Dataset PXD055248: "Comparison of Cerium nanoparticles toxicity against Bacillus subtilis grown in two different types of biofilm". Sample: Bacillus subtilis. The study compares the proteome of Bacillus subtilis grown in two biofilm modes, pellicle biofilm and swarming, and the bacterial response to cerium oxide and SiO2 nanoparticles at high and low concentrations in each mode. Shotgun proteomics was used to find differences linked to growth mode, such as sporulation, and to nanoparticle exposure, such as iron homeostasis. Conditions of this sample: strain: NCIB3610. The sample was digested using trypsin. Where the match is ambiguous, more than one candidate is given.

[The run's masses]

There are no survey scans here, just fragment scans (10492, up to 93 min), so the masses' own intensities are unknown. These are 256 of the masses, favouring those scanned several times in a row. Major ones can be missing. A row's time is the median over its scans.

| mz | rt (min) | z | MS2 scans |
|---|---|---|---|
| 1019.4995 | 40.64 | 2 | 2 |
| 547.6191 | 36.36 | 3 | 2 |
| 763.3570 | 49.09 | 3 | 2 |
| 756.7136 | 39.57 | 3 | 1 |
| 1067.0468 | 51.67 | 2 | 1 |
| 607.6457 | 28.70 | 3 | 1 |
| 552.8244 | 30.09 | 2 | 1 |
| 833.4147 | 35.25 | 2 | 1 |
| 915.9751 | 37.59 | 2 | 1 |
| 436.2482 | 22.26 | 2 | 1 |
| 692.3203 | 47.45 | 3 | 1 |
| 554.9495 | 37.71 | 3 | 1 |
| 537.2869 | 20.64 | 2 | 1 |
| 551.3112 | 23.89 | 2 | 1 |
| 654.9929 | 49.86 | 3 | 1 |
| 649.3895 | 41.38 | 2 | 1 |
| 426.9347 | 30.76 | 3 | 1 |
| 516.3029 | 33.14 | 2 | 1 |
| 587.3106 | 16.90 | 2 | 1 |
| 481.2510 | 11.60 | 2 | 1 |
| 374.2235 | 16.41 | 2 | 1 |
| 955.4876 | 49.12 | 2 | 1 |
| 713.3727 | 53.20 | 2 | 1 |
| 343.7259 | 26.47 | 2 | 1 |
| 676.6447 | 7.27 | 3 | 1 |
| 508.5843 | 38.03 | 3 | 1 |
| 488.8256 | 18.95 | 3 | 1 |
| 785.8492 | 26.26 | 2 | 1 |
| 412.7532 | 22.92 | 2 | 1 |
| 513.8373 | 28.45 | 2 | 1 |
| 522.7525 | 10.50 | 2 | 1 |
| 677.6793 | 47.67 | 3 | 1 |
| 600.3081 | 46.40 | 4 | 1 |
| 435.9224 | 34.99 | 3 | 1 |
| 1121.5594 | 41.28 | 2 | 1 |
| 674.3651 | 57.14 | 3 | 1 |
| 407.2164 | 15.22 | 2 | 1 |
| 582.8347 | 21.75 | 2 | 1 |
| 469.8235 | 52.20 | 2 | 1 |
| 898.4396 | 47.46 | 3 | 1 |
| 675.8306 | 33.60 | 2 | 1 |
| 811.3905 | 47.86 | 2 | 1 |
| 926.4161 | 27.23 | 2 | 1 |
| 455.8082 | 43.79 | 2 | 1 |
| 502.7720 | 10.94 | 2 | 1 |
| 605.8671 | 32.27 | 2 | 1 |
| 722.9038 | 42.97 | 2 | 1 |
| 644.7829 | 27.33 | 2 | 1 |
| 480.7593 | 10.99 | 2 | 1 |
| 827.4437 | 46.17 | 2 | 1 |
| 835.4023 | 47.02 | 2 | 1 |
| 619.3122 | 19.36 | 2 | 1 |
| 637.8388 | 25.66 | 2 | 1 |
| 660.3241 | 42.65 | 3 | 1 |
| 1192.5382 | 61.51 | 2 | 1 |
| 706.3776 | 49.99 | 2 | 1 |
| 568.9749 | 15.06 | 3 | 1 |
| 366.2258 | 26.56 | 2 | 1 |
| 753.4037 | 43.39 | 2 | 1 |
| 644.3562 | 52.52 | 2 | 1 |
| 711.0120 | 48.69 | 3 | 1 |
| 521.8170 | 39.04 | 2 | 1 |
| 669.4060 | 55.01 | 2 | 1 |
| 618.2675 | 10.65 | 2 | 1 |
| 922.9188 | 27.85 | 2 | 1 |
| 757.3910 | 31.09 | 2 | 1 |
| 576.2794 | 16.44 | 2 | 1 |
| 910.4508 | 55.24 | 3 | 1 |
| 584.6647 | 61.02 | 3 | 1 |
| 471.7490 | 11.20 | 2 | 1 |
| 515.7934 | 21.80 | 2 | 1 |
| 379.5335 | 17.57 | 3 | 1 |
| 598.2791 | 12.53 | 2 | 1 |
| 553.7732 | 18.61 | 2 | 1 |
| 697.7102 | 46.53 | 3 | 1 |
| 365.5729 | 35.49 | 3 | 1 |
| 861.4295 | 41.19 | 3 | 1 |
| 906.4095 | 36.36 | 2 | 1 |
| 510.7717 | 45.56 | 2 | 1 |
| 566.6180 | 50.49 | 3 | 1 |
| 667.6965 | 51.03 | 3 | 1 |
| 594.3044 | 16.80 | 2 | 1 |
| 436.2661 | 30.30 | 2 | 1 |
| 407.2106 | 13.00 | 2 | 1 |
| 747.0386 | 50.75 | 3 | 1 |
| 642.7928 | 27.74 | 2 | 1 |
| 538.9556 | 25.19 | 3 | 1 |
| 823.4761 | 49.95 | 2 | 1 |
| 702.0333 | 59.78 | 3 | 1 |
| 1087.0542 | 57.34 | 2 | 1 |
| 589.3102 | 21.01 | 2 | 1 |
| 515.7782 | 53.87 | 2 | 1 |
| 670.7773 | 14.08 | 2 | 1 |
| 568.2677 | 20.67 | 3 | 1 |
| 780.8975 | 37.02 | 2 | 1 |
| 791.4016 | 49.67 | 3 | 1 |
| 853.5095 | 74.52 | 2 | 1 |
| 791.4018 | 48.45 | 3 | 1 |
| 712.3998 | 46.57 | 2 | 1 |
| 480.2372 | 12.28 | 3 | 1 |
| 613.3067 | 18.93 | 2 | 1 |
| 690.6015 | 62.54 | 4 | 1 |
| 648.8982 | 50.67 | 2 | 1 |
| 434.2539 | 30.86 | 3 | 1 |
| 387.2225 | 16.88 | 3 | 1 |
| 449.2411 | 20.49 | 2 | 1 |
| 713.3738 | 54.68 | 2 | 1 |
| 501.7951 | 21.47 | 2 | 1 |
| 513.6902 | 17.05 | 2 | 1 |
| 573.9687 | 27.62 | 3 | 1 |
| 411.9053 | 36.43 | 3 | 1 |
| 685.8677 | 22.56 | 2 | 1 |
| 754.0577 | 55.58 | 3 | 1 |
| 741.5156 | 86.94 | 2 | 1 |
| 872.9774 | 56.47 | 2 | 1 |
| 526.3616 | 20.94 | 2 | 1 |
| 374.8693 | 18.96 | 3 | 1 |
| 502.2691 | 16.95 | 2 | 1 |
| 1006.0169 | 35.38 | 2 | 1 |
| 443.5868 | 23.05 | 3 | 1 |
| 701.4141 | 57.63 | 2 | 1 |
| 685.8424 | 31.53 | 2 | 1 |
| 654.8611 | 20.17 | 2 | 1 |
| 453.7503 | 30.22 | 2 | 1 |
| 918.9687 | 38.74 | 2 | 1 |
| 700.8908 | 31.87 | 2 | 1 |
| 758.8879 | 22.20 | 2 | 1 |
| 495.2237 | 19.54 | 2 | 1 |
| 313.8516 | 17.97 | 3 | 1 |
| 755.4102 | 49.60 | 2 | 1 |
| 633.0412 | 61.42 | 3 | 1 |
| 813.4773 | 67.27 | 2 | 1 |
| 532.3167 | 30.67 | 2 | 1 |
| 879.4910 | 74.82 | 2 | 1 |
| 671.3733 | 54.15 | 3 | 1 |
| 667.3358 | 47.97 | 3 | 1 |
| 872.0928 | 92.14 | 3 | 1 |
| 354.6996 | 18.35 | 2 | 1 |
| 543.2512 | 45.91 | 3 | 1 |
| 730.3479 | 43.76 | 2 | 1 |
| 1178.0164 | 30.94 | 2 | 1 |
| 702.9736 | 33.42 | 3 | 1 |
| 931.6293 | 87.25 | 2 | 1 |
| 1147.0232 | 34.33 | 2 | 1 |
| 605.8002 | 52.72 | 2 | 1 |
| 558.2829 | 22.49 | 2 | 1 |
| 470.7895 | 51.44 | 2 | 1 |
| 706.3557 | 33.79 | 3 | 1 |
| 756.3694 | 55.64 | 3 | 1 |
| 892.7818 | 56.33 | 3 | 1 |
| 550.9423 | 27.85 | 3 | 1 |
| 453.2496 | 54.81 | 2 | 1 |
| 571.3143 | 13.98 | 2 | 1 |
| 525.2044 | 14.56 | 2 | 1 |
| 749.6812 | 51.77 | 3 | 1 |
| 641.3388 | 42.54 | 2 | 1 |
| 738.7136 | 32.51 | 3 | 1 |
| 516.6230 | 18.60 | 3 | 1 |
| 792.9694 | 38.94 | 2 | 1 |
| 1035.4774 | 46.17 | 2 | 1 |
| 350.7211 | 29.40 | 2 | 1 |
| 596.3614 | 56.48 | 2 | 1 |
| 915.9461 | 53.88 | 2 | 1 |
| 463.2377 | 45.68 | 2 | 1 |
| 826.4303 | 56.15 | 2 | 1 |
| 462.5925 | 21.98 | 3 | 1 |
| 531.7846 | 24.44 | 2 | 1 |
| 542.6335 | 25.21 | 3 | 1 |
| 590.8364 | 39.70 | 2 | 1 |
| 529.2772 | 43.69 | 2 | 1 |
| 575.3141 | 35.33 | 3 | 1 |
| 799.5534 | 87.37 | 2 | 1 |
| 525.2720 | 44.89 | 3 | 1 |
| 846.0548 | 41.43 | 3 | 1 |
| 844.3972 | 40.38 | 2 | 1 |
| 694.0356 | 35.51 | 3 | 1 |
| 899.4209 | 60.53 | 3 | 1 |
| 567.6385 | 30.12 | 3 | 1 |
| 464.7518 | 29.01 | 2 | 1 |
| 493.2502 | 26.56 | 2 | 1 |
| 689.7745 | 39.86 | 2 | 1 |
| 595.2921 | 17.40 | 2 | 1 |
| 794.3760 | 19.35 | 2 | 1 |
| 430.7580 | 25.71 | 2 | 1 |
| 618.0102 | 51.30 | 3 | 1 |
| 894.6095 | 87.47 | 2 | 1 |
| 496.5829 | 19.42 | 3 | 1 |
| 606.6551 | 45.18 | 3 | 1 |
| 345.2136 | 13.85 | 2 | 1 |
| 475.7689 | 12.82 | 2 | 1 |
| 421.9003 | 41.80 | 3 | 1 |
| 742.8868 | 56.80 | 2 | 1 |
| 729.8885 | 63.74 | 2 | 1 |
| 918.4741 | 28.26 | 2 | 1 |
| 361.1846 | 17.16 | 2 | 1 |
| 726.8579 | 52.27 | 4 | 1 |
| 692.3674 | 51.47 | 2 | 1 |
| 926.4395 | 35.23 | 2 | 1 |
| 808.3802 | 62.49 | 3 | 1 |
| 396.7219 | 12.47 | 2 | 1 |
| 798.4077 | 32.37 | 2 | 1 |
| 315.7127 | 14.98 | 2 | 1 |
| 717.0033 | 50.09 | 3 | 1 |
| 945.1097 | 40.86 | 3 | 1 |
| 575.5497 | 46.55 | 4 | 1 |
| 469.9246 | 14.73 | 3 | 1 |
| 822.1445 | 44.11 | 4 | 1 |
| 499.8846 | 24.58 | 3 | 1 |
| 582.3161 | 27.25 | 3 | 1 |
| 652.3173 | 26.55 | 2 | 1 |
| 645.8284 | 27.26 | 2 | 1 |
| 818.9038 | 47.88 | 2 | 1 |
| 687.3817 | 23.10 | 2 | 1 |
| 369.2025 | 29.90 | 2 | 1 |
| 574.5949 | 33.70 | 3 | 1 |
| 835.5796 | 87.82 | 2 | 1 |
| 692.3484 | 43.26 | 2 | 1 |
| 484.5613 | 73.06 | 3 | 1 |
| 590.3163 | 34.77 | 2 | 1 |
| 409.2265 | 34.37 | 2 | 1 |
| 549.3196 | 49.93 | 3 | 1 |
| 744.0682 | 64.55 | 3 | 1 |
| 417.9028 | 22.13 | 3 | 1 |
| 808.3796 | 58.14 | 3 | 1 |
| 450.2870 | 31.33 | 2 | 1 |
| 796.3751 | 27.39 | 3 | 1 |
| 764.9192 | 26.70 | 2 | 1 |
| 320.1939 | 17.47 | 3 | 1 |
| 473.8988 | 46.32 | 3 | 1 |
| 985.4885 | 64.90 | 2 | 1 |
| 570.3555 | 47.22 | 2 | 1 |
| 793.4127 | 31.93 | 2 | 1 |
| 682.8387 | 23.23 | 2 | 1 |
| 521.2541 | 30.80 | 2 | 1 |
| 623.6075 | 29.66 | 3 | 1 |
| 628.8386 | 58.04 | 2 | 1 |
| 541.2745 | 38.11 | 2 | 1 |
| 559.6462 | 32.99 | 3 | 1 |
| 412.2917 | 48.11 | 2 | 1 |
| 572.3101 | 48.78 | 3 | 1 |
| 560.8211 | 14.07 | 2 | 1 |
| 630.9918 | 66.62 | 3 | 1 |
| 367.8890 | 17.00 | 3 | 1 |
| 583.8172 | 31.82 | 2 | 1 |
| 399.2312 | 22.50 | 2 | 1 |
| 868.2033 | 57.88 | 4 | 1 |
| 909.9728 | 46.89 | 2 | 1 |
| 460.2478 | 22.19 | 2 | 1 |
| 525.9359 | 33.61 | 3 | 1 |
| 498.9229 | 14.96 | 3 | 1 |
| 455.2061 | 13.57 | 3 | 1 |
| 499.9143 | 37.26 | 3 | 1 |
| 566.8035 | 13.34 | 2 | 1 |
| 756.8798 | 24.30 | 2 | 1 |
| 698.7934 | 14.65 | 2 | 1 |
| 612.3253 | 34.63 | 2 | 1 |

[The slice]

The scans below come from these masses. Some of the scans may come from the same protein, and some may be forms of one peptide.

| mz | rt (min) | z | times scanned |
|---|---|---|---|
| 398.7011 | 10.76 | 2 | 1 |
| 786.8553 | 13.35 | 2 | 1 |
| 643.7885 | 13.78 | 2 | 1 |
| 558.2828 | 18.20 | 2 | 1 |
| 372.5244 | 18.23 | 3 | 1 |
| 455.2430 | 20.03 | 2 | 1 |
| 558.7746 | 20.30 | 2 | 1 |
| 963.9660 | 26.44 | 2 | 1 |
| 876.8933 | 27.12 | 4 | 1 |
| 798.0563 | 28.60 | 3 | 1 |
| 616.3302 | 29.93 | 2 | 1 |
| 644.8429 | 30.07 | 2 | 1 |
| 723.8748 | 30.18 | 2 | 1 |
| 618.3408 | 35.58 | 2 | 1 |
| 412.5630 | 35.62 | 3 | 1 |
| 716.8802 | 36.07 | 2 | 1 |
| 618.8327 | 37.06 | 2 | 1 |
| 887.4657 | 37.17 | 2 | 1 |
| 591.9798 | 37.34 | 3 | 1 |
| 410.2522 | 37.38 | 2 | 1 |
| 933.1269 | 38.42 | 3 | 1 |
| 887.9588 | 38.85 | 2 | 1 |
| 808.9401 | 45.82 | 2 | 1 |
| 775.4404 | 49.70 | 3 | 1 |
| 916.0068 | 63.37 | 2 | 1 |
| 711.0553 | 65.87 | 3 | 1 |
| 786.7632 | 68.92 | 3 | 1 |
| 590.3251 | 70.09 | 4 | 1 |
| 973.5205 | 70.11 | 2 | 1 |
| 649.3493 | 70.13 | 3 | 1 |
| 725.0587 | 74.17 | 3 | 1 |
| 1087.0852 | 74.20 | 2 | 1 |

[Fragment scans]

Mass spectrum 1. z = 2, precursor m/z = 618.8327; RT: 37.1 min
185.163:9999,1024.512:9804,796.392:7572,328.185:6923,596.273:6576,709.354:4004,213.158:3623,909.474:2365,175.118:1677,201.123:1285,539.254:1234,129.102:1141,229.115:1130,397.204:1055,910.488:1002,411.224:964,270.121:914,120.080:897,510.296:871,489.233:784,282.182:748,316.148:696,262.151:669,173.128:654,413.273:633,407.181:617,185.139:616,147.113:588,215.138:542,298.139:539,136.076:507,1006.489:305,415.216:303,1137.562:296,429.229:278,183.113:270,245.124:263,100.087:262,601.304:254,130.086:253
Annotated peaks:
y1 +R	175.118
y2 +S	262.151
y5 +GGY	539.254
y6 +G	596.273
y7 +L	709.354
y8 +S	796.392
y9 +L	909.474
y10 +N[Deamidated]	1024.512
b2 +VI	213.158
b3 +N[Deamidated]	328.185
y2-NH3	245.124
y10-H2O	1006.489
b5-H2O	510.296
a2	185.163
int(LS-CO)	173.128
int(LS-H2O)	183.113
int(LS)	201.123
int(IN[Deamidated])	229.115
int(N[Deamidated]LS-H2O)	298.139
int(N[Deamidated]LS)	316.148
int(IN[Deamidated]LS)	429.229
immonium Y	136.076
Suggested sequence: VIN[Deamidated]LSLGGGYSR
Estimated probability: 99%

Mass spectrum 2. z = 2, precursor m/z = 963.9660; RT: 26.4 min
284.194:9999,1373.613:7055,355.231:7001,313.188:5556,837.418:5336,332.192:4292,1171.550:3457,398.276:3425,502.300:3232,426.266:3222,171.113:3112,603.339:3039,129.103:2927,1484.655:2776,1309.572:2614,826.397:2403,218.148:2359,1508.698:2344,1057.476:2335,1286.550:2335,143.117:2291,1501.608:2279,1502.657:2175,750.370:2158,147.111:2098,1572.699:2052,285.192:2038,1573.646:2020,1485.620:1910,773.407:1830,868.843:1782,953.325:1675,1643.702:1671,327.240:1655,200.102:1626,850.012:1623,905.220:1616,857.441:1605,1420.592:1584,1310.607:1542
Annotated peaks:
y1 +K	147.111
y2 +A	218.148
y3 +N	332.192
y5 +GL	502.300
y6 +T	603.339
y7 +M[Oxidation]	750.370
y8 +S	837.418
y10 +GY	1057.476
y11 +N	1171.550
y12 +D	1286.550
y13 +S	1373.613
y15 +AQ	1572.699
y16 +A	1643.702
b2 +GI	171.113
b3 +I	284.194
b4 +A	355.231
b5 +A	426.266
y1-H2O	129.103
y8-CH4SO	773.407
y14-NH3	1484.655
a2	143.117
a5	398.276
int(AQ)	200.102
Suggested sequence: GIIAAQSDNGYSM[Oxidation]TGLNAK
Estimated probability: 99%

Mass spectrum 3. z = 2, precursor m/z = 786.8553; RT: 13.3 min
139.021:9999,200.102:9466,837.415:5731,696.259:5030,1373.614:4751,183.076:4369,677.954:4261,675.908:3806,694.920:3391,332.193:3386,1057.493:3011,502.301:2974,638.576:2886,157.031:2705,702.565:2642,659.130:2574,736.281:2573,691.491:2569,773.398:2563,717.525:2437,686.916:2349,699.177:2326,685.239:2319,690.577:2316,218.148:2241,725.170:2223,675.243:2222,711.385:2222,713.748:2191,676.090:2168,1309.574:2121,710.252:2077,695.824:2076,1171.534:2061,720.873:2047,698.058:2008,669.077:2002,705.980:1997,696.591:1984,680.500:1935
Compared with scan 2, the neutral mass is about 354.22 Da lighter. Shared peaks include that scan's y2, y3, y5, y8, y10, y11 and y13.
Annotated peaks:
y2 +AK	218.148
y3 +N	332.193
y5 +GL	502.301
y8 +SM[Oxidation]T	837.415
y10 +GY	1057.493
y11 +N	1171.534
y13 +SD	1373.614
b2 +AQ	200.102
b7	736.281
b2-NH3	183.076
Suggested sequence: AQSDNGYSM[Oxidation]TGLNAK
Estimated probability: 99%

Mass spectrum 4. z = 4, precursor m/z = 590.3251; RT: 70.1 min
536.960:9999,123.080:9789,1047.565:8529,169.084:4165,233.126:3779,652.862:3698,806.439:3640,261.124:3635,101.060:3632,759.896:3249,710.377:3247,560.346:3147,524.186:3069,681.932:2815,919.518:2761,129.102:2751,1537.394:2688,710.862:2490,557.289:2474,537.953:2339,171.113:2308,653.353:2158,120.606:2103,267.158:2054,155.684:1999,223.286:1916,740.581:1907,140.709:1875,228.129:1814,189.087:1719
Annotated peaks:
y5	560.346
y10	1047.565
y13++ +TGV	652.862
y14++ +D	710.377
y15++ +V	759.896
b5	557.289
y1-H2O	129.102
b6-NH3	653.353
Suggested sequence: LNDTLIAVVDTGVDSTLADLKGK
Estimated probability: 90%

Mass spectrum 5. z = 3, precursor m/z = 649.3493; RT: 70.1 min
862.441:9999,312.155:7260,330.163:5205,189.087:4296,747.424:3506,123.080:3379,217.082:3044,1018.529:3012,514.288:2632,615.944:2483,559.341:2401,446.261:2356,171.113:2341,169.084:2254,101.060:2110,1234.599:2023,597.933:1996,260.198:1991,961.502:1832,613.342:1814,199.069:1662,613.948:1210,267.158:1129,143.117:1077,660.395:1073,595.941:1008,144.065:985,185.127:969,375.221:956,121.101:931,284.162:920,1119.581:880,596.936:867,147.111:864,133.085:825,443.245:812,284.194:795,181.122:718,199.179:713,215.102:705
Annotated peaks:
y1 +K	147.111
y2 +L	260.198
y3 +D	375.221
y4 +A	446.261
y5 +L	559.341
y6 +T	660.395
y7 +S	747.424
y8 +D	862.441
y9 +V	961.502
y10 +G	1018.529
y11 +T	1119.581
y12 +D	1234.599
b2 +DT	217.082
b3 +L	330.163
b4 +I	443.245
b5 +A	514.288
b6 +V	613.342
b2-H2O	199.069
b3-H2O	312.155
a2	189.087
int(AV-CO)	143.117
int(AV)	171.113
int(IA)	185.127
int(VD)	215.102
int(IAV)	284.194
Suggested sequence: DTLIAVVDTGVDSTLADLK
Estimated probability: 99%

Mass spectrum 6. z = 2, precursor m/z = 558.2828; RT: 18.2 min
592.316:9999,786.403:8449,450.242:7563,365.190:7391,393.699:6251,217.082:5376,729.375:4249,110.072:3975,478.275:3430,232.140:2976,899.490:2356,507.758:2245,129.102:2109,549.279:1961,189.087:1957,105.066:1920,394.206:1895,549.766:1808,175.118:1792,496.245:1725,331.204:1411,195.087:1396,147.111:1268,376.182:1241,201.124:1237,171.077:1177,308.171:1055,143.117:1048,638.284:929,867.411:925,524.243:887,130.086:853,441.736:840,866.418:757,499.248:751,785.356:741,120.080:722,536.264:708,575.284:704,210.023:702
Annotated peaks:
y1 +R	175.118
y2 +G	232.140
y3 +V	331.204
y4 +F	478.275
y5 +N	592.316
y6 +H	729.375
y6++	365.190
y7 +G	786.403
y7++	393.699
y8 +L	899.490
y8++	450.242
y9++ +D	507.758
b2 +TD	217.082
b5 +LGH	524.243
b6 +N	638.284
b7 +F	785.356
y5-NH3	575.284
y8-NH3++	441.736
y9-NH3++	499.248
b8-H2O	866.418
b8-NH3	867.411
a2	189.087
a5	496.245
precursor-H2O++	549.279
precursor-NH3++	549.766
int(GH)	195.087
int(LGH)	308.171
immonium H	110.072
immonium F	120.080
Suggested sequence: TDLGHNFVGR
Estimated probability: 99%

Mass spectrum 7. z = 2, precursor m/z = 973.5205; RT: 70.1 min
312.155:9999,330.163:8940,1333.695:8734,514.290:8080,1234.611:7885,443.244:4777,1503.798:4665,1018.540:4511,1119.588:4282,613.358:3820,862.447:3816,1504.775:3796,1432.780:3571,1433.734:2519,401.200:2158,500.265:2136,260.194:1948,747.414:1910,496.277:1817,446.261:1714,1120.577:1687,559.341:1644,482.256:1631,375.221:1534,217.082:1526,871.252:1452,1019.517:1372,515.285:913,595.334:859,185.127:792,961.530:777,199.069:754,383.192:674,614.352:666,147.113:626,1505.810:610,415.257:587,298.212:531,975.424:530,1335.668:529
Same neutral mass as scan 5, in a different charge state and at about the same time. The peaks in common include scan 5's y3, y4, y5, y7, y8, y10, y11 and y12.
Annotated peaks:
y1 +K	147.113
y2 +L	260.194
y3 +D	375.221
y4 +A	446.261
y5 +L	559.341
y7 +ST	747.414
y8 +D	862.447
y9 +V	961.530
y10 +G	1018.540
y11 +T	1119.588
y12 +D	1234.611
y13 +V	1333.695
y14 +V	1432.780
y15 +A	1503.798
b2 +DT	217.082
b3 +L	330.163
b4 +I	443.244
b5 +A	514.290
b6 +V	613.358
b2-H2O	199.069
b3-H2O	312.155
b5-H2O	496.277
b6-H2O	595.334
a4	415.257
int(IA)	185.127
int(LIA)	298.212
int(TLAD)	401.200
Suggested sequence: DTLIAVVDTGVDSTLADLK
Estimated probability: 99%

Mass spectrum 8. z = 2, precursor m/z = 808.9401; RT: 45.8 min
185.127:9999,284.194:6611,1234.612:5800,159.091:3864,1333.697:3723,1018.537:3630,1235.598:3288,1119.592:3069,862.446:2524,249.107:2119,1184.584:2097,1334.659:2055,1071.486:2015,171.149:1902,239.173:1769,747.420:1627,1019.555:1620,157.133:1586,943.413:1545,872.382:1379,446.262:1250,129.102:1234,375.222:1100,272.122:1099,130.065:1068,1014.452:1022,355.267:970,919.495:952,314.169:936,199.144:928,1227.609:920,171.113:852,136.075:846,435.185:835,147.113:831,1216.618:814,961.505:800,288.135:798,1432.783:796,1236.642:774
Against scan 5, the neutral mass is about 329.16 Da lighter. The peaks in common include scan 5's y3, y4, y7, y8, y9, y10, y11 and y12. Shifted by that mass: that scan's b5 to 185.127 (b2 here).
Annotated peaks:
y1 +K	147.113
y3 +DL	375.222
y4 +A	446.262
y7 +STL	747.420
y8 +D	862.446
y9 +V	961.505
y10 +G	1018.537
y11 +T	1119.592
y12 +D	1234.612
y13 +V	1333.697
b2 +IA	185.127
b3 +V	284.194
y1-H2O	129.102
y12-H2O	1216.618
a2	157.133
int(AV)	171.113
int(VV-CO)	171.149
int(VV)	199.144
int(GVD)	272.122
int(VVD)	314.169
Suggested sequence: IAVVDTGVDSTLADLK
Estimated probability: 99%

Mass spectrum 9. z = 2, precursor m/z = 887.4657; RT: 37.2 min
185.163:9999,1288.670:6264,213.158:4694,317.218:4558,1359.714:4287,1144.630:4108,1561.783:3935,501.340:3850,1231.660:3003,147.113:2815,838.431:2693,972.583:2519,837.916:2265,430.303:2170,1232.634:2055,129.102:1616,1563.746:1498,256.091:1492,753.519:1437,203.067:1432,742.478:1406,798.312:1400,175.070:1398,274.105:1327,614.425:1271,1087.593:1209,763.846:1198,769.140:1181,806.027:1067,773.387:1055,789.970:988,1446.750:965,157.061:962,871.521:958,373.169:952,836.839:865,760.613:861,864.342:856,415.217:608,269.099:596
Annotated peaks:
y1 +K	147.113
y3 +GI	317.218
y4 +L	430.303
y5 +A	501.340
y6 +I	614.425
y7 +Q	742.478
y8 +E	871.521
y9 +T	972.583
y10 +D	1087.593
y11 +G	1144.630
y12 +S	1231.660
y13 +G	1288.670
y14 +A	1359.714
y15 +S	1446.750
y16 +D	1561.783
y17++ +L	837.916
b2 +VL	213.158
b4 +DS	415.217
y1-H2O	129.102
a2	185.163
int(DS-CO)	175.070
int(DS)	203.067
int(DSA-H2O)	256.091
int(DSA)	274.105
Suggested sequence: VLDSAGSGDTEQIALGIK
Estimated probability: 99%

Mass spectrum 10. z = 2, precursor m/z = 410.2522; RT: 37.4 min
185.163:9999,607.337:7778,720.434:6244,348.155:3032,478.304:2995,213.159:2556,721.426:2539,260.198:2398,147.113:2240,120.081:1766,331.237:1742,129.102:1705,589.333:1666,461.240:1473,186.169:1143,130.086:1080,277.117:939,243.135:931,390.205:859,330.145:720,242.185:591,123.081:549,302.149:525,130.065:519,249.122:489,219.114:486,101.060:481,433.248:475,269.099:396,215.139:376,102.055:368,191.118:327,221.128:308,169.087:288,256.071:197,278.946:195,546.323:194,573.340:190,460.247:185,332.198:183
Annotated peaks:
y1 +K	147.113
y2 +L	260.198
y3 +A	331.237
y4 +F	478.304
y5 +E	607.337
y6 +L	720.434
b2 +VL	213.159
y1-H2O	129.102
y1-NH3	130.086
y2-H2O	242.185
y5-H2O	589.333
a2	185.163
int(FA-CO)	191.118
int(LE-CO)	215.139
int(FA)	219.114
int(LE)	243.135
int(EF-CO)	249.122
int(EF)	277.117
int(EFA-H2O)	330.145
int(FAL)	332.198
int(EFA)	348.155
int(LEF)	390.205
int(LEFA)	461.240
immonium E	102.055
immonium F	120.081
a2 13C	186.169
Suggested sequence: VLEFALK
Estimated probability: 99%

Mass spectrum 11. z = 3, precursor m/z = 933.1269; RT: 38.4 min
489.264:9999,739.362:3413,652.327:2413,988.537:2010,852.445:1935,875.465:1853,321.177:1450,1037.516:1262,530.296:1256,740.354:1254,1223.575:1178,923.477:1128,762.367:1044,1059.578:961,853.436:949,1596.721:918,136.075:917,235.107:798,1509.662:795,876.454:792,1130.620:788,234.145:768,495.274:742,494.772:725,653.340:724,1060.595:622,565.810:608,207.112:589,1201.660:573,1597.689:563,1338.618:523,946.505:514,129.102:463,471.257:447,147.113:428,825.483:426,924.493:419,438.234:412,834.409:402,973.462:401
Annotated peaks:
y1 +K	147.113
y2 +S	234.145
y3 +S	321.177
y5 +PA	489.264
y6 +Y	652.327
y7 +S	739.362
y8 +L	852.445
y9 +A	923.477
y10 +N	1037.516
y12 +GE	1223.575
y13 +D	1338.618
y15 +GN	1509.662
y16 +S	1596.721
b2 +YA	235.107
b7	762.367
b8 +L	875.465
b8++	438.234
b9 +I	988.537
b9++	494.772
b10 +A	1059.578
b10++	530.296
b11 +A	1130.620
b11++	565.810
b12 +A	1201.660
b20++	973.462
y1-H2O	129.102
y5-H2O	471.257
a2	207.112
immonium Y	136.075
b9++ 13C	495.274
Suggested sequence: YAADKNVLIAAASGNDGENALSYPASSK
Estimated probability: 99%

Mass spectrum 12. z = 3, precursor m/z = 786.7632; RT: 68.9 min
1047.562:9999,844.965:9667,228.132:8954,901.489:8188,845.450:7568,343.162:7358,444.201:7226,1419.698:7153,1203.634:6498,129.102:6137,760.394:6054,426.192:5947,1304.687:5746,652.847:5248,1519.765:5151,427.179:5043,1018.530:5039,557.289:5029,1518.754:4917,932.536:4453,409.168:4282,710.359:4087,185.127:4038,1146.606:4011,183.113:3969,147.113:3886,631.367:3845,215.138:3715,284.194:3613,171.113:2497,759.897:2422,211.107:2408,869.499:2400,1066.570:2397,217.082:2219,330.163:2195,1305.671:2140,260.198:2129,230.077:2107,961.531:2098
The same neutral mass as scan 4, in a different charge state. The peaks in common include that scan's b5, y10, y13++ and y15++.
Annotated peaks:
y1 +K	147.113
y6	631.367
y9 +STL	932.536
y10 +D	1047.562
y11 +V	1146.606
y12 +G	1203.634
y13 +T	1304.687
y13++	652.847
y14 +D	1419.698
y14++	710.359
y15++ +V	759.897
y17++ +AV	844.965
y18++ +I	901.489
b2 +LN	228.132
b3 +D	343.162
b4 +T	444.201
b5 +L	557.289
y1-H2O	129.102
b2-NH3	211.107
b4-H2O	426.192
b4-NH3	427.179
int(AV)	171.113
int(IA)	185.127
int(TL)	215.138
int(ND)	230.077
int(IAV)	284.194
int(DTL)	330.163
Suggested sequence: LNDTLIAVVDTGVDSTLADLKGK
Estimated probability: 99%

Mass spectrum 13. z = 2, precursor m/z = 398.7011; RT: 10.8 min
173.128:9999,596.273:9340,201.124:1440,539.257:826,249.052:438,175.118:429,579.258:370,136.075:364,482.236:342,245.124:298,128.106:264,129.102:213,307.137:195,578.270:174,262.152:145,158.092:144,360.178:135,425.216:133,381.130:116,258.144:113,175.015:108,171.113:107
Against scan 1, the neutral mass is about 440.26 Da lighter. Shared peaks include scan 1's y1, y2, y5 and y6.
Annotated peaks:
y1 +R	175.118
y2 +S	262.152
y3 +Y	425.216
y4 +G	482.236
y5 +G	539.257
y6 +G	596.273
b2 +SL	201.124
b3 +G	258.144
y1-NH3	158.092
y2-NH3	245.124
y6-H2O	578.270
y6-NH3	579.258
a2	173.128
int(LG)	171.113
immonium Y	136.075
Suggested sequence: SLGGGYSR
Estimated probability: 99%

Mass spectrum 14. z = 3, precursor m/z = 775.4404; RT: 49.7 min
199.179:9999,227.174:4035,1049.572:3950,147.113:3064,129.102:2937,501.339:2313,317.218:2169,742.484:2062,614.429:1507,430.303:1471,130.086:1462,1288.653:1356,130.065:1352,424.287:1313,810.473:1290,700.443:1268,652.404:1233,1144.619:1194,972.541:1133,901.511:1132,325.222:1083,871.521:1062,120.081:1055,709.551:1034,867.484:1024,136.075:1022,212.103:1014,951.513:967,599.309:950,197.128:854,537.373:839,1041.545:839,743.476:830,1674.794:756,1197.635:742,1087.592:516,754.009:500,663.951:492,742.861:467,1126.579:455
Relative to scan 9, the neutral mass is about 550.38 Da heavier. Shared peaks include that scan's y4, y5, y6, y7, y8, y10, y11 and y13.
Annotated peaks:
y1 +K	147.113
y3 +GI	317.218
y4 +L	430.303
y5 +A	501.339
y6 +I	614.429
y7 +Q	742.484
y8 +E	871.521
y10 +DT	1087.592
y11 +G	1144.619
y13 +GS	1288.653
y19++	951.513
y21++ +PV	1049.572
b2 +II	227.174
y1-H2O	129.102
y1-NH3	130.086
a2	199.179
int(PV)	197.128
int(PVK)	325.222
int(PVKVL)	537.373
int(PVKVLD)	652.404
Suggested sequence: IIPVKVLDSAGSGDTEQIALGIK
Estimated probability: 99%

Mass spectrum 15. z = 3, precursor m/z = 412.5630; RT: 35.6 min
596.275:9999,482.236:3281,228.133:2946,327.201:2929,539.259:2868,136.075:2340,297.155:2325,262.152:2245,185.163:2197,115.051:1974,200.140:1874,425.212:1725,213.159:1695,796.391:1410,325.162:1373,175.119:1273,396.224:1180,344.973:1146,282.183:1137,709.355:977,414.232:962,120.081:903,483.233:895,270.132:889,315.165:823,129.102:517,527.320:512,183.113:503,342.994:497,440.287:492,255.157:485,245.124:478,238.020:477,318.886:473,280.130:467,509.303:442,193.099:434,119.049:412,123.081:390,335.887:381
Relative to scan 1, this peptide measures about 0.98 Da lighter. Recurring here: that scan's b2, y1, y2, y5, y6, y7 and y8. Shifted by that mass: that scan's b3 to 327.201.
Annotated peaks:
y1 +R	175.119
y2 +S	262.152
y3 +Y	425.212
y4 +G	482.236
y5 +G	539.259
y5++	270.132
y6 +G	596.275
y7 +L	709.355
y8 +S	796.391
b2 +VI	213.159
b3 +N	327.201
b4 +L	440.287
b5 +S	527.320
y2-NH3	245.124
b5-H2O	509.303
a2	185.163
int(GG)	115.051
int(IN-CO)	200.140
int(IN)	228.133
int(NLS-H2O)	297.155
int(NLS)	315.165
immonium Y	136.075
Suggested sequence: VINLSLGGGYSR
Estimated probability: 99%

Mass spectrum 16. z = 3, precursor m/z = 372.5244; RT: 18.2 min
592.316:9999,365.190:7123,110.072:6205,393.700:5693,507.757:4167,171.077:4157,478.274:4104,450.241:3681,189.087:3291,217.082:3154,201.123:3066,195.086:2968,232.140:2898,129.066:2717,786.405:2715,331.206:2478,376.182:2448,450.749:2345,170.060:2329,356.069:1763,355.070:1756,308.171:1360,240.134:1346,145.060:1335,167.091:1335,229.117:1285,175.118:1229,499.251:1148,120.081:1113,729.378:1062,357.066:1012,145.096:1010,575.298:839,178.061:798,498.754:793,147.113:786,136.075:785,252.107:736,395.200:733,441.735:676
Same neutral mass as scan 6, at another charge and at about the same time. The peaks in common include that scan's y4, y5, y6, y6++, y7, y7++, y8++ and y9++.
Annotated peaks:
y1 +R	175.118
y2 +G	232.140
y3 +V	331.206
y4 +F	478.274
y5 +N	592.316
y6 +H	729.378
y6++	365.190
y7 +G	786.405
y7++	393.700
y8++ +L	450.241
y9++ +D	507.757
b2 +TD	217.082
y5-NH3	575.298
y8-NH3++	441.735
y9-H2O++	498.754
y9-NH3++	499.251
a2	189.087
int(GH-CO)	167.091
int(GH)	195.086
int(DL-CO)	201.123
int(DL)	229.117
int(HN)	252.107
int(LGH)	308.171
immonium H	110.072
immonium F	120.081
Suggested sequence: TDLGHNFVGR
Estimated probability: 99%

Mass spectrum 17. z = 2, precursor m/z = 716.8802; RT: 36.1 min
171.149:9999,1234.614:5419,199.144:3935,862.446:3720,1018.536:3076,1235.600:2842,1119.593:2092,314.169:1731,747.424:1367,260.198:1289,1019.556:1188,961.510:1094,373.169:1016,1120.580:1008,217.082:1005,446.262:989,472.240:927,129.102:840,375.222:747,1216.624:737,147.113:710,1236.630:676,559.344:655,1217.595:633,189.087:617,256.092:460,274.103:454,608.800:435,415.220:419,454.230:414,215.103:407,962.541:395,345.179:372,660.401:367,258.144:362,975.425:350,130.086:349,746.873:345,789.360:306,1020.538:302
Compared with scan 8, the neutral mass is about 184.12 Da lighter. Shared peaks include scan 8's y3, y4, y7, y8, y9, y10, y11 and y12.
Annotated peaks:
y1 +K	147.113
y2 +L	260.198
y3 +D	375.222
y4 +A	446.262
y5 +L	559.344
y6 +T	660.401
y7 +S	747.424
y8 +D	862.446
y9 +V	961.510
y10 +G	1018.536
y11 +T	1119.593
y12 +D	1234.614
b2 +VV	199.144
b3 +D	314.169
b4 +T	415.220
b5 +G	472.240
y1-H2O	129.102
y1-NH3	130.086
y12-H2O	1216.624
y12-NH3	1217.595
y12-H2O++	608.800
b5-H2O	454.230
a2	171.149
int(ST)	189.087
int(VD)	215.103
int(DT)	217.082
int(DTG-H2O)	256.092
int(TGV)	258.144
int(DTG)	274.103
int(VDTG)	373.169
Suggested sequence: VVDTGVDSTLADLK
Estimated probability: 99%

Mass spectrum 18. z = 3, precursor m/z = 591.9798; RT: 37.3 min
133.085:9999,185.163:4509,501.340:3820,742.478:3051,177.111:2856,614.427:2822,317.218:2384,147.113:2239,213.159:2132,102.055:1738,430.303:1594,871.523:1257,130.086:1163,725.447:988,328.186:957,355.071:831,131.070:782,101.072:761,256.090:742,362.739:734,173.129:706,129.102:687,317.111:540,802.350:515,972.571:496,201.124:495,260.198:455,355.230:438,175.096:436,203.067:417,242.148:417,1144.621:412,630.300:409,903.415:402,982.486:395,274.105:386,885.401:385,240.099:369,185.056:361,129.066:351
Same neutral mass as scan 9, in a different charge state and at about the same time. The peaks in common include that scan's y3, y4, y5, y6, y7, y8, y9 and y11.
Annotated peaks:
y1 +K	147.113
y2 +I	260.198
y3 +G	317.218
y4 +L	430.303
y5 +A	501.340
y6 +I	614.427
y7 +Q	742.478
y8 +E	871.523
y9 +T	972.571
y11 +GD	1144.621
b2 +VL	213.159
b3 +D	328.186
b7	630.300
b9 +GD	802.350
b10 +T	903.415
y1-H2O	129.102
y1-NH3	130.086
y7-NH3	725.447
b10-H2O	885.401
a2	185.163
int(AG)	129.066
int(DS-H2O)	185.056
int(DS)	203.067
int(QI)	242.148
int(DSA)	274.105
int(GSGD)	317.111
immonium Q	101.072
immonium E	102.055
Suggested sequence: VLDSAGSGDTEQIALGIK
Estimated probability: 99%

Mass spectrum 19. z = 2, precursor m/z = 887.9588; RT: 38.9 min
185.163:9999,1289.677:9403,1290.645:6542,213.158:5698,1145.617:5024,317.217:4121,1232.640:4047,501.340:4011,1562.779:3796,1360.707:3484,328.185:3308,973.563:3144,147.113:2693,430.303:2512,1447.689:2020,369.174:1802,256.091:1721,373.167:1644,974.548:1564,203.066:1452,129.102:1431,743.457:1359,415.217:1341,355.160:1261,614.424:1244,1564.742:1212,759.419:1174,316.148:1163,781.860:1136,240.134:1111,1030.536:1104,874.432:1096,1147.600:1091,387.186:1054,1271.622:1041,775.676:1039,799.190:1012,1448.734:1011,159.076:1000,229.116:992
Against scan 18, the neutral mass is about 0.99 Da heavier. Shared peaks include scan 18's b2, b3, y1, y3, y4, y5 and y6. Shifted by that mass: that scan's y7 to 743.457, y9 to 973.563, y11 to 1145.617.
Annotated peaks:
y1 +K	147.113
y3 +GI	317.217
y4 +L	430.303
y5 +A	501.340
y6 +I	614.424
y7 +Q[Deamidated]	743.457
y9 +TE	973.563
y11 +GD	1145.617
y12 +S	1232.640
y13 +G	1289.677
y14 +A	1360.707
y16 +DS	1562.779
b2 +VL	213.158
b3 +D	328.185
b4 +S	415.217
y1-H2O	129.102
a2	185.163
int(SA)	159.076
int(DS)	203.066
int(LD)	229.116
int(LDS)	316.148
int(LDSA)	387.186
Suggested sequence: VLDSAGSGDTEQ[Deamidated]IALGIK
Estimated probability: 98%

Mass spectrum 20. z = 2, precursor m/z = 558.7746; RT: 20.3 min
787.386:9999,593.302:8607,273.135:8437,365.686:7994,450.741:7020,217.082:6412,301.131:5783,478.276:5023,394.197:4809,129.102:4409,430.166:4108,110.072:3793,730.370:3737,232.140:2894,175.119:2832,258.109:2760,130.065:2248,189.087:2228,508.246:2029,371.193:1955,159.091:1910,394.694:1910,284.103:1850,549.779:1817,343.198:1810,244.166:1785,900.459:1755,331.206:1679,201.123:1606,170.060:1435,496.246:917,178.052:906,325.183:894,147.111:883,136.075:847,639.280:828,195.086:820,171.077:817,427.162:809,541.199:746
Against scan 16, the neutral mass is about 0.98 Da heavier. Recurring here: scan 16's b2, y1, y2, y3 and y4. Moved by the same mass, divided by the ion's charge: scan 16's y5 to 593.302, y6 to 730.370, y6++ to 365.686, y7 to 787.386, y7++ to 394.197.
Annotated peaks:
y1 +R	175.119
y2 +G	232.140
y3 +V	331.206
y4 +F	478.276
y5 +N[Deamidated]	593.302
y6 +H	730.370
y6++	365.686
y7 +G	787.386
y7++	394.197
y8 +L	900.459
y8++	450.741
y9++ +D	508.246
b2 +TD	217.082
b6	639.280
a2	189.087
precursor-H2O++	549.779
int(GH)	195.086
immonium H	110.072
Suggested sequence: TDLGHN[Deamidated]FVGR
Estimated probability: 99%

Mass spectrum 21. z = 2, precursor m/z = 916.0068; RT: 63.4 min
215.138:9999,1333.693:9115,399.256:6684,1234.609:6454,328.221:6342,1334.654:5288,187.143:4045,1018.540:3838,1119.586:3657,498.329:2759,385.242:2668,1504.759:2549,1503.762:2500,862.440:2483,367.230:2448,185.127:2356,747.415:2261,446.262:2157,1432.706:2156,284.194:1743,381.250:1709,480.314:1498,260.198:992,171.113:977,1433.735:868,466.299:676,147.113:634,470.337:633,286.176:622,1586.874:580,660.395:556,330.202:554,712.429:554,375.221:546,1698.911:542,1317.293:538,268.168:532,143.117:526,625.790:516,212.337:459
Relative to scan 5, this peptide measures about 115.03 Da lighter. Shared peaks include scan 5's y3, y4, y6, y7, y8, y10, y11 and y12. Shifted by that mass: scan 5's b3 to 215.138 (b2 here), b4 to 328.221 (b3 here), b5 to 399.256 (b4 here).
Annotated peaks:
y1 +K	147.113
y2 +L	260.198
y3 +D	375.221
y4 +A	446.262
y6 +TL	660.395
y7 +S	747.415
y8 +D	862.440
y10 +GV	1018.540
y11 +T	1119.586
y12 +D	1234.609
y13 +V	1333.693
y15 +AV	1503.762
b2 +TL	215.138
b3 +I	328.221
b4 +A	399.256
b5 +V	498.329
b7 +VD	712.429
b4-H2O	381.250
b5-H2O	480.314
a2	187.143
int(AV-CO)	143.117
int(AV)	171.113
int(IA)	185.127
int(IAV)	284.194
int(TLA)	286.176
y15 13C	1504.759
Suggested sequence: TLIAVVDTGVDSTLADLK
Estimated probability: 99%

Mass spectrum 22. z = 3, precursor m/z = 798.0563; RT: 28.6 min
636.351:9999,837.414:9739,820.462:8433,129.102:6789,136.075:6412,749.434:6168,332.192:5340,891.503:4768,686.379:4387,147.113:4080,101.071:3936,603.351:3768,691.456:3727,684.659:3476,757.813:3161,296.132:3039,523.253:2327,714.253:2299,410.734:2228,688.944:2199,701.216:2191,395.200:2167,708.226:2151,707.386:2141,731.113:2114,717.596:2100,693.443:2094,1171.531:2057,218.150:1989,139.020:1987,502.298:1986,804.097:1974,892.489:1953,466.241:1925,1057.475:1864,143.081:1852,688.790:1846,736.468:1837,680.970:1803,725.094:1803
Compared with scan 2, the neutral mass is about 465.23 Da heavier. The peaks in common include that scan's y1, y2, y3, y5, y6, y8 and y11. Shifted by that mass: scan 2's b2 to 636.351 (b7 here), b3 to 749.434 (b8 here), b4 to 820.462 (b9 here), b5 to 891.503 (b10 here).
Annotated peaks:
y1 +K	147.113
y2 +A	218.150
y3 +N	332.192
y5 +GL	502.298
y6 +T	603.351
y8 +SM[Oxidation]	837.414
y11 +NGY	1171.531
b3 +GTH	296.132
b4 +V	395.200
b5 +A	466.241
b6 +G	523.253
b7 +I	636.351
b8 +I	749.434
b9 +A	820.462
b9++	410.734
b10 +A	891.503
y1-H2O	129.102
y7-CH4SO	686.379
int(AA)	143.081
immonium Q	101.071
immonium Y	136.075
Suggested sequence: GTHVAGIIAAQSDNGYSM[Oxidation]TGLNAK
Estimated probability: 99%

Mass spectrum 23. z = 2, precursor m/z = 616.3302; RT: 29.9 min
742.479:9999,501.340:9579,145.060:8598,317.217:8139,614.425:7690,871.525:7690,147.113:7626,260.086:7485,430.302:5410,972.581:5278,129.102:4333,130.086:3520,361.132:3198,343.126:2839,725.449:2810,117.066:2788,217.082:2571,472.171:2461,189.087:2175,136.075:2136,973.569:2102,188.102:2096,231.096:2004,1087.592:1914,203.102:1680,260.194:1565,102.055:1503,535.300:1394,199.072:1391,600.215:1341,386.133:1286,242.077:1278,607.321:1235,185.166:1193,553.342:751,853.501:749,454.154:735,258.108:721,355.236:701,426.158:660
Against scan 9, this peptide measures about 542.27 Da lighter. Recurring here: that scan's y3, y4, y5, y6, y7, y8, y9 and y10.
Annotated peaks:
y1 +K	147.113
y2 +I	260.194
y3 +G	317.217
y4 +L	430.302
y5 +A	501.340
y6 +I	614.425
y7 +Q	742.479
y8 +E	871.525
y9 +T	972.581
y10 +D	1087.592
b2 +SG	145.060
b3 +D	260.086
b4 +T	361.132
y1-H2O	129.102
y1-NH3	130.086
y7-NH3	725.449
y8-H2O	853.501
y10-H2O++	535.300
b3-H2O	242.077
b4-H2O	343.126
b5-H2O	472.171
b6-H2O	600.215
a2	117.066
precursor-H2O++	607.321
int(DT-CO)	189.087
int(DT-H2O)	199.072
int(TE-CO)	203.102
int(DT)	217.082
int(TE)	231.096
int(EQ)	258.108
int(IALG)	355.236
immonium E	102.055
Suggested sequence: SGDTEQIALGIK
Estimated probability: 99%

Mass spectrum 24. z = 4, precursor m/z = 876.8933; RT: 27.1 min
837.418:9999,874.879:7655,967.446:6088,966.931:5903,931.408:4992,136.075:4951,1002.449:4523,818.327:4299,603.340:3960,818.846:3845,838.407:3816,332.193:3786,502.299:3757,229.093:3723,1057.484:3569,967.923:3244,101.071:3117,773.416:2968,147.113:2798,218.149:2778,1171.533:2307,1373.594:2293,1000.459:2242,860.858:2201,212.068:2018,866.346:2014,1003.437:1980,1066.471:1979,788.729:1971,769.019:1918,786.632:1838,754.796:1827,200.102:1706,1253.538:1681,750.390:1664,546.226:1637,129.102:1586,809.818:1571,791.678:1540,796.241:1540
Relative to scan 22, this peptide measures about 1112.40 Da heavier. Recurring here: scan 22's y1, y2, y3, y5, y6, y8 and y11. Moved by the same mass, divided by the ion's charge: scan 22's b9++ to 966.931 (b19++ here).
Annotated peaks:
y1 +K	147.113
y2 +A	218.149
y3 +N	332.193
y5 +GL	502.299
y6 +T	603.340
y7 +M[Oxidation]	750.390
y8 +S	837.418
y9 +Y	1000.459
y10 +G	1057.484
y11 +N	1171.533
y13 +SD	1373.594
b2 +NN	229.093
b16++	818.327
b17++ +I	874.879
b18++ +I	931.408
b19++ +A	966.931
b20++ +A	1002.449
b21++ +Q	1066.471
y1-H2O	129.102
y8-CH4SO	773.416
b2-NH3	212.068
b16-NH3++	809.818
b17-NH3++	866.346
int(AQ)	200.102
immonium Q	101.071
immonium Y	136.075
Suggested sequence: NNNAM[Oxidation]DDQGHGTHVAGIIAAQSDNGYSM[Oxidation]TGLNAK
Estimated probability: 98%

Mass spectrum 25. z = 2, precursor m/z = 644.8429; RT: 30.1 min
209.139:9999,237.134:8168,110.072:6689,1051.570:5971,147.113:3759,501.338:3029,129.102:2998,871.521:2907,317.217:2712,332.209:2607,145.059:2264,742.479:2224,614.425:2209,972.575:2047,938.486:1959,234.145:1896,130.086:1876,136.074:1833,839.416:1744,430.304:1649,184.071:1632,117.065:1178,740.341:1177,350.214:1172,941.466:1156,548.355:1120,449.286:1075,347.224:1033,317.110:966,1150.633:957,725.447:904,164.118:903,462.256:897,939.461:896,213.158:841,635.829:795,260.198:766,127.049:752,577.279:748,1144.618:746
Compared with scan 23, the neutral mass is about 57.03 Da heavier. Shared peaks include that scan's y2, y3, y4, y5, y6, y7, y8 and y9. Shifted by that mass: scan 23's b3 to 317.110 (b4 here), y10 to 1144.618 (y11 here).
Annotated peaks:
y1 +K	147.113
y2 +I	260.198
y3 +G	317.217
y4 +L	430.304
y5 +A	501.338
y6 +I	614.425
y7 +Q	742.479
y8 +E	871.521
y9 +T	972.575
y11 +GD	1144.618
b2 +GS	145.059
b4 +GD	317.110
y1-H2O	129.102
y1-NH3	130.086
y7-NH3	725.447
b2-H2O	127.049
b3-H2O	184.071
a2	117.065
precursor-H2O++	635.829
Suggested sequence: GSGDTEQIALGIK
Estimated probability: 99%

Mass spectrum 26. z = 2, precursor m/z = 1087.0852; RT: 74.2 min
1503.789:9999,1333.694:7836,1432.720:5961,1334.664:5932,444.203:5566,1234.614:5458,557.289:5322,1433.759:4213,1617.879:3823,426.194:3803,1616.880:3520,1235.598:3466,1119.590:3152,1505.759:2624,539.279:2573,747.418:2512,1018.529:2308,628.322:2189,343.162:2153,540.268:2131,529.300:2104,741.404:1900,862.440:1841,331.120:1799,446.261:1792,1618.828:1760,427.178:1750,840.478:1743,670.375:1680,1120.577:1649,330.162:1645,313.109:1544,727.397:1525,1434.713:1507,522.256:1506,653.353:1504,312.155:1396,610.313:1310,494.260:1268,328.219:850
Relative to scan 12, this peptide measures about 185.11 Da lighter. Recurring here: that scan's b3, b4 and b5. Shifted by that mass: scan 12's y6 to 446.261 (y4 here), y9 to 747.418 (y7 here), y10 to 862.440 (y8 here), y12 to 1018.529 (y10 here), y13 to 1119.590 (y11 here).
Annotated peaks:
y4	446.261
y7 +STL	747.418
y8 +D	862.440
y10 +GV	1018.529
y11 +T	1119.590
y12 +D	1234.614
y13 +V	1333.694
y15 +AV	1503.789
y16 +I	1616.880
b3 +LND	343.162
b4 +T	444.203
b5 +L	557.289
b6 +I	670.375
b7 +A	741.404
b8 +V	840.478
b4-H2O	426.194
b4-NH3	427.178
b5-H2O	539.279
b5-NH3	540.268
b6-NH3	653.353
a5	529.300
int(DTL-H2O)	312.155
int(TLI)	328.219
int(DTL)	330.162
y16 13C	1617.879
Suggested sequence: LNDTLIAVVDTGVDSTLADLK
Estimated probability: 95%

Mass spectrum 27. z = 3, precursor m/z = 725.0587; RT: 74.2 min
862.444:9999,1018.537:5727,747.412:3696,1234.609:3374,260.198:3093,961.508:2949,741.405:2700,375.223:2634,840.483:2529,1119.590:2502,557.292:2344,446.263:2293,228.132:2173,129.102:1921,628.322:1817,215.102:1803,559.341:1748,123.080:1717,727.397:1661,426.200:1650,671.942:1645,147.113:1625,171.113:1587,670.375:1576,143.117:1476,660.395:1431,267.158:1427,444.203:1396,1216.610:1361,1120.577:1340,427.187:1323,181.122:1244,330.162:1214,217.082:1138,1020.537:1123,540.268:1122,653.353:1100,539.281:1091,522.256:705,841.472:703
The same neutral mass as scan 26, at another charge and at about the same time. The peaks in common include scan 26's b7, b8, y4, y7, y8, y10, y11 and y12.
Annotated peaks:
y1 +K	147.113
y2 +L	260.198
y3 +D	375.223
y4 +A	446.263
y5 +L	559.341
y6 +T	660.395
y7 +S	747.412
y8 +D	862.444
y9 +V	961.508
y10 +G	1018.537
y11 +T	1119.590
y12 +D	1234.609
b2 +LN	228.132
b4 +DT	444.203
b5 +L	557.292
b6 +I	670.375
b7 +A	741.405
b8 +V	840.483
y1-H2O	129.102
y12-H2O	1216.610
b4-H2O	426.200
b4-NH3	427.187
b5-H2O	539.281
b5-NH3	540.268
b6-NH3	653.353
int(AV-CO)	143.117
int(AV)	171.113
int(VD)	215.102
int(DT)	217.082
int(DTL)	330.162
Suggested sequence: LNDTLIAVVDTGVDSTLADLK
Estimated probability: 99%

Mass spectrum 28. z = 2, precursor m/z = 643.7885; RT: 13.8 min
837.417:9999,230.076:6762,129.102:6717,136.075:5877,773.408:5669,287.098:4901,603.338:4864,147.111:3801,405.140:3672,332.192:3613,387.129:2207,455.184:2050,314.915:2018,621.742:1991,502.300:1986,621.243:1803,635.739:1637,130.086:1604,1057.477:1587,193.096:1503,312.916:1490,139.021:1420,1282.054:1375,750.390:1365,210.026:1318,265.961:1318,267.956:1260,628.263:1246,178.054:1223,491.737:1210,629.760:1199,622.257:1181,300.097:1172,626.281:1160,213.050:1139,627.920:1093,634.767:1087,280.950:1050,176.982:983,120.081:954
Compared with scan 3, the neutral mass is about 286.13 Da lighter. Recurring here: scan 3's y3, y5, y8 and y10.
Annotated peaks:
y1 +K	147.111
y3 +NA	332.192
y5 +GL	502.300
y6 +T	603.338
y7 +M[Oxidation]	750.390
y8 +S	837.417
y10 +GY	1057.477
b2 +DN	230.076
b3 +G	287.098
y1-H2O	129.102
y1-NH3	130.086
y8-CH4SO	773.408
y9-H2O++	491.737
b2-NH3	213.050
immonium Y	136.075
Suggested sequence: DNGYSM[Oxidation]TGLNAK
Estimated probability: 99%

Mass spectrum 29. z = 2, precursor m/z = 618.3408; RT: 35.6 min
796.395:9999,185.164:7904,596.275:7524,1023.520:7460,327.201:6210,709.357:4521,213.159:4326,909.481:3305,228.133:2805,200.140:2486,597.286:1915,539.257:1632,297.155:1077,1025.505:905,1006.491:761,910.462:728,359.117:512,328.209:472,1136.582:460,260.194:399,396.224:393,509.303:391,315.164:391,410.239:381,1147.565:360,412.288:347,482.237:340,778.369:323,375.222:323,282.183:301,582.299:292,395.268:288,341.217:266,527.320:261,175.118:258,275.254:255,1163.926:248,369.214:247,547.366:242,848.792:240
The same neutral mass as scan 15, in a different charge state and at about the same time. The peaks in common include scan 15's b3, b5, y1, y4, y5, y6, y7 and y8.
Annotated peaks:
y1 +R	175.118
y4 +GYS	482.237
y5 +G	539.257
y6 +G	596.275
y7 +L	709.357
y8 +S	796.395
y9 +L	909.481
y10 +N	1023.520
b2 +VI	213.159
b3 +N	327.201
b5 +LS	527.320
y8-H2O	778.369
y10-NH3	1006.491
b5-H2O	509.303
a2	185.164
int(IN-CO)	200.140
int(IN)	228.133
int(NLS-H2O)	297.155
int(NLS)	315.164
int(INL)	341.217
Suggested sequence: VINLSLGGGYSR
Estimated probability: 99%

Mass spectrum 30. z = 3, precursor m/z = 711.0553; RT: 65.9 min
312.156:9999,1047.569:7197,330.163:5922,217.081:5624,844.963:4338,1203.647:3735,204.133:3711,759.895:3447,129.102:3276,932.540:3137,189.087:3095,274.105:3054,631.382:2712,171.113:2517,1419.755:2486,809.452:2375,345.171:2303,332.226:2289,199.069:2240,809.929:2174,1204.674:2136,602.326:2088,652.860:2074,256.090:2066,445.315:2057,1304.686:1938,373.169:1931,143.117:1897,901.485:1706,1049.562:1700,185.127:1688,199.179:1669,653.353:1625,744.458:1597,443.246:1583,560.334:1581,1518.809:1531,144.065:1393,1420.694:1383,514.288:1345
Compared with scan 7, the neutral mass is about 185.12 Da heavier. Recurring here: scan 7's b2, b3, b4 and b5. Shifted by that mass: that scan's y1 to 332.226 (y3 here), y2 to 445.315 (y4 here), y3 to 560.334 (y5 here), y4 to 631.382 (y6 here), y5 to 744.458 (y7 here).
Annotated peaks:
y2 +GK	204.133
y3 +K	332.226
y4 +L	445.315
y5 +D	560.334
y6 +A	631.382
y7 +L	744.458
y9 +ST	932.540
y10 +D	1047.569
y12 +GV	1203.647
y12++	602.326
y13 +T	1304.686
y13++	652.860
y14 +D	1419.755
y15 +V	1518.809
y15++	759.895
y16++ +V	809.452
y17++ +A	844.963
y18++ +I	901.485
b2 +DT	217.081
b3 +L	330.163
b4 +I	443.246
b5 +A	514.288
y1-H2O	129.102
b2-H2O	199.069
b3-H2O	312.156
a2	189.087
int(AV-CO)	143.117
int(AV)	171.113
int(IA)	185.127
int(DTG-H2O)	256.090
int(DTG)	274.105
int(VDTG)	373.169
Suggested sequence: DTLIAVVDTGVDSTLADLKGK
Estimated probability: 99%

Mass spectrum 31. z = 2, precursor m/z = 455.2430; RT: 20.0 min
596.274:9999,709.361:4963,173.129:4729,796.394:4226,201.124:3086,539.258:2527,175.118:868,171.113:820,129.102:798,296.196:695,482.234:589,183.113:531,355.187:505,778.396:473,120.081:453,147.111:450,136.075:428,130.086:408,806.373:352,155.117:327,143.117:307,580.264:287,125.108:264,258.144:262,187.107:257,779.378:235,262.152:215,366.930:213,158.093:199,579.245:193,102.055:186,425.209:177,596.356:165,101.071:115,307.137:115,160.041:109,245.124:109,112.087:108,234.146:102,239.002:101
Compared with scan 13, the neutral mass is about 113.08 Da heavier. Shared peaks include scan 13's y1, y2, y3, y4, y5 and y6.
Annotated peaks:
y1 +R	175.118
y2 +S	262.152
y3 +Y	425.209
y4 +G	482.234
y5 +G	539.258
y6 +G	596.274
y7 +L	709.361
y7++	355.187
y8 +S	796.394
b2 +LS	201.124
y1-NH3	158.093
y2-NH3	245.124
y6-NH3	579.245
y8-H2O	778.396
y8-NH3	779.378
b2-H2O	183.113
b3-H2O	296.196
a2	173.129
int(LG-CO)	143.117
int(LG)	171.113
int(SLG)	258.144
immonium R-NH3	112.087
immonium Y	136.075
Suggested sequence: LSLGGGYSR
Estimated probability: 99%

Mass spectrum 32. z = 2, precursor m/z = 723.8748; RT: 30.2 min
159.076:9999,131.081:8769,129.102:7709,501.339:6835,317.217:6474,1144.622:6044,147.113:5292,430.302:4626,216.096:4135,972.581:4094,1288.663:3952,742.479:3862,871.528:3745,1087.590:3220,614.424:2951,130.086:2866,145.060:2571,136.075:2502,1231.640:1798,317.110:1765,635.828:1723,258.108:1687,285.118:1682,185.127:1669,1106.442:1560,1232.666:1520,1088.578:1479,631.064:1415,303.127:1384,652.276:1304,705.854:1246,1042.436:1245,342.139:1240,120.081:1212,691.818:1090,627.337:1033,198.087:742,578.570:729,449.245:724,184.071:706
Against scan 25, the neutral mass is about 158.06 Da heavier. Recurring here: that scan's y3, y4, y5, y6, y7, y8, y9 and y11. Moved by the same mass: scan 25's b2 to 303.127 (b4 here).
Annotated peaks:
y1 +K	147.113
y3 +GI	317.217
y4 +L	430.302
y5 +A	501.339
y6 +I	614.424
y7 +Q	742.479
y8 +E	871.528
y9 +T	972.581
y10 +D	1087.590
y11 +G	1144.622
y12 +S	1231.640
y13 +G	1288.663
b2 +SA	159.076
b3 +G	216.096
b4 +S	303.127
y1-H2O	129.102
y1-NH3	130.086
y13-H2O++	635.828
b3-H2O	198.087
b4-H2O	285.118
b5-H2O	342.139
a2	131.081
int(GS)	145.060
int(IA)	185.127
int(EQ)	258.108
int(GSGD)	317.110
Suggested sequence: SAGSGDTEQIALGIK
Estimated probability: 99%

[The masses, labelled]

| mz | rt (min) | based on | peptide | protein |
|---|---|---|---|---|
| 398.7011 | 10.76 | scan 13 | SLGGGYSR | wprA |
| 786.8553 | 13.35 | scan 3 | AQSDNGYSM[Oxidation]TGLNAK | wprA |
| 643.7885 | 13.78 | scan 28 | DNGYSM[Oxidation]TGLNAK | wprA |
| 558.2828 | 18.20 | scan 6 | TDLGHNFVGR | wprA |
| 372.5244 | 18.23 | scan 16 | TDLGHNFVGR | wprA |
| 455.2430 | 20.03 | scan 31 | LSLGGGYSR | wprA |
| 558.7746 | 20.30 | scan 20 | TDLGHN[Deamidated]FVGR | wprA |
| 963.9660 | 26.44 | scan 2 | GIIAAQSDNGYSM[Oxidation]TGLNAK | wprA |
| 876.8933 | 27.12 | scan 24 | NNNAM[Oxidation]DDQGHGTHVAGIIAAQSDNGYSM[Oxidation]TGLNAK | wprA |
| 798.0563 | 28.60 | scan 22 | GTHVAGIIAAQSDNGYSM[Oxidation]TGLNAK | wprA |
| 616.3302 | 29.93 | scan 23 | SGDTEQIALGIK | wprA |
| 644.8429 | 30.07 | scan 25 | GSGDTEQIALGIK | wprA |
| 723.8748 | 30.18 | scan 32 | SAGSGDTEQIALGIK | wprA |
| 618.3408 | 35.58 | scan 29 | VINLSLGGGYSR | wprA |
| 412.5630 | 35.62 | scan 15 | VINLSLGGGYSR | wprA |
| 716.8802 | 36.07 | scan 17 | VVDTGVDSTLADLK | wprA |
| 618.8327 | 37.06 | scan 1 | VIN[Deamidated]LSLGGGYSR | wprA |
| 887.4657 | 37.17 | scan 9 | VLDSAGSGDTEQIALGIK | wprA |
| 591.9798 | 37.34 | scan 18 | VLDSAGSGDTEQIALGIK | wprA |
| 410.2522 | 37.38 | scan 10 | VLEFALK | wprA |
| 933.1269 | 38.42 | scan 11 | YAADKNVLIAAASGNDGENALSYPASSK | wprA |
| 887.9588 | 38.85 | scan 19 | VLDSAGSGDTEQ[Deamidated]IALGIK | wprA |
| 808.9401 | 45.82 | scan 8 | IAVVDTGVDSTLADLK | wprA |
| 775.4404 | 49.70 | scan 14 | IIPVKVLDSAGSGDTEQIALGIK | wprA |
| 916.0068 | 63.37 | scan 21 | TLIAVVDTGVDSTLADLK | wprA |
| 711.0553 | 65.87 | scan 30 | DTLIAVVDTGVDSTLADLKGK | wprA |
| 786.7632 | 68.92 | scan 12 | LNDTLIAVVDTGVDSTLADLKGK | wprA |
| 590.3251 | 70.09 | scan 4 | LNDTLIAVVDTGVDSTLADLKGK | wprA |
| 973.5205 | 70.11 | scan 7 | DTLIAVVDTGVDSTLADLK | wprA |
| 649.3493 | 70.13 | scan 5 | DTLIAVVDTGVDSTLADLK | wprA |
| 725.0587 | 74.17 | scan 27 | LNDTLIAVVDTGVDSTLADLK | wprA |
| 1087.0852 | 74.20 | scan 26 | LNDTLIAVVDTGVDSTLADLK | wprA |

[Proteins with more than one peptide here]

- Scans 1, 2, 3, 4, 5, 6, 7, 8, 9, 10, 11, 12, 13, 14, 15, 16, 17, 18, 19, 20, 21, 22, 23, 24, 25, 26, 27, 28, 29, 30, 31 and 32: 23 peptides of Cell wall-associated protease (wprA, P54423). These scans cover residues 453-475, 478-521, 524-546 and 555-601 of its 894 residues.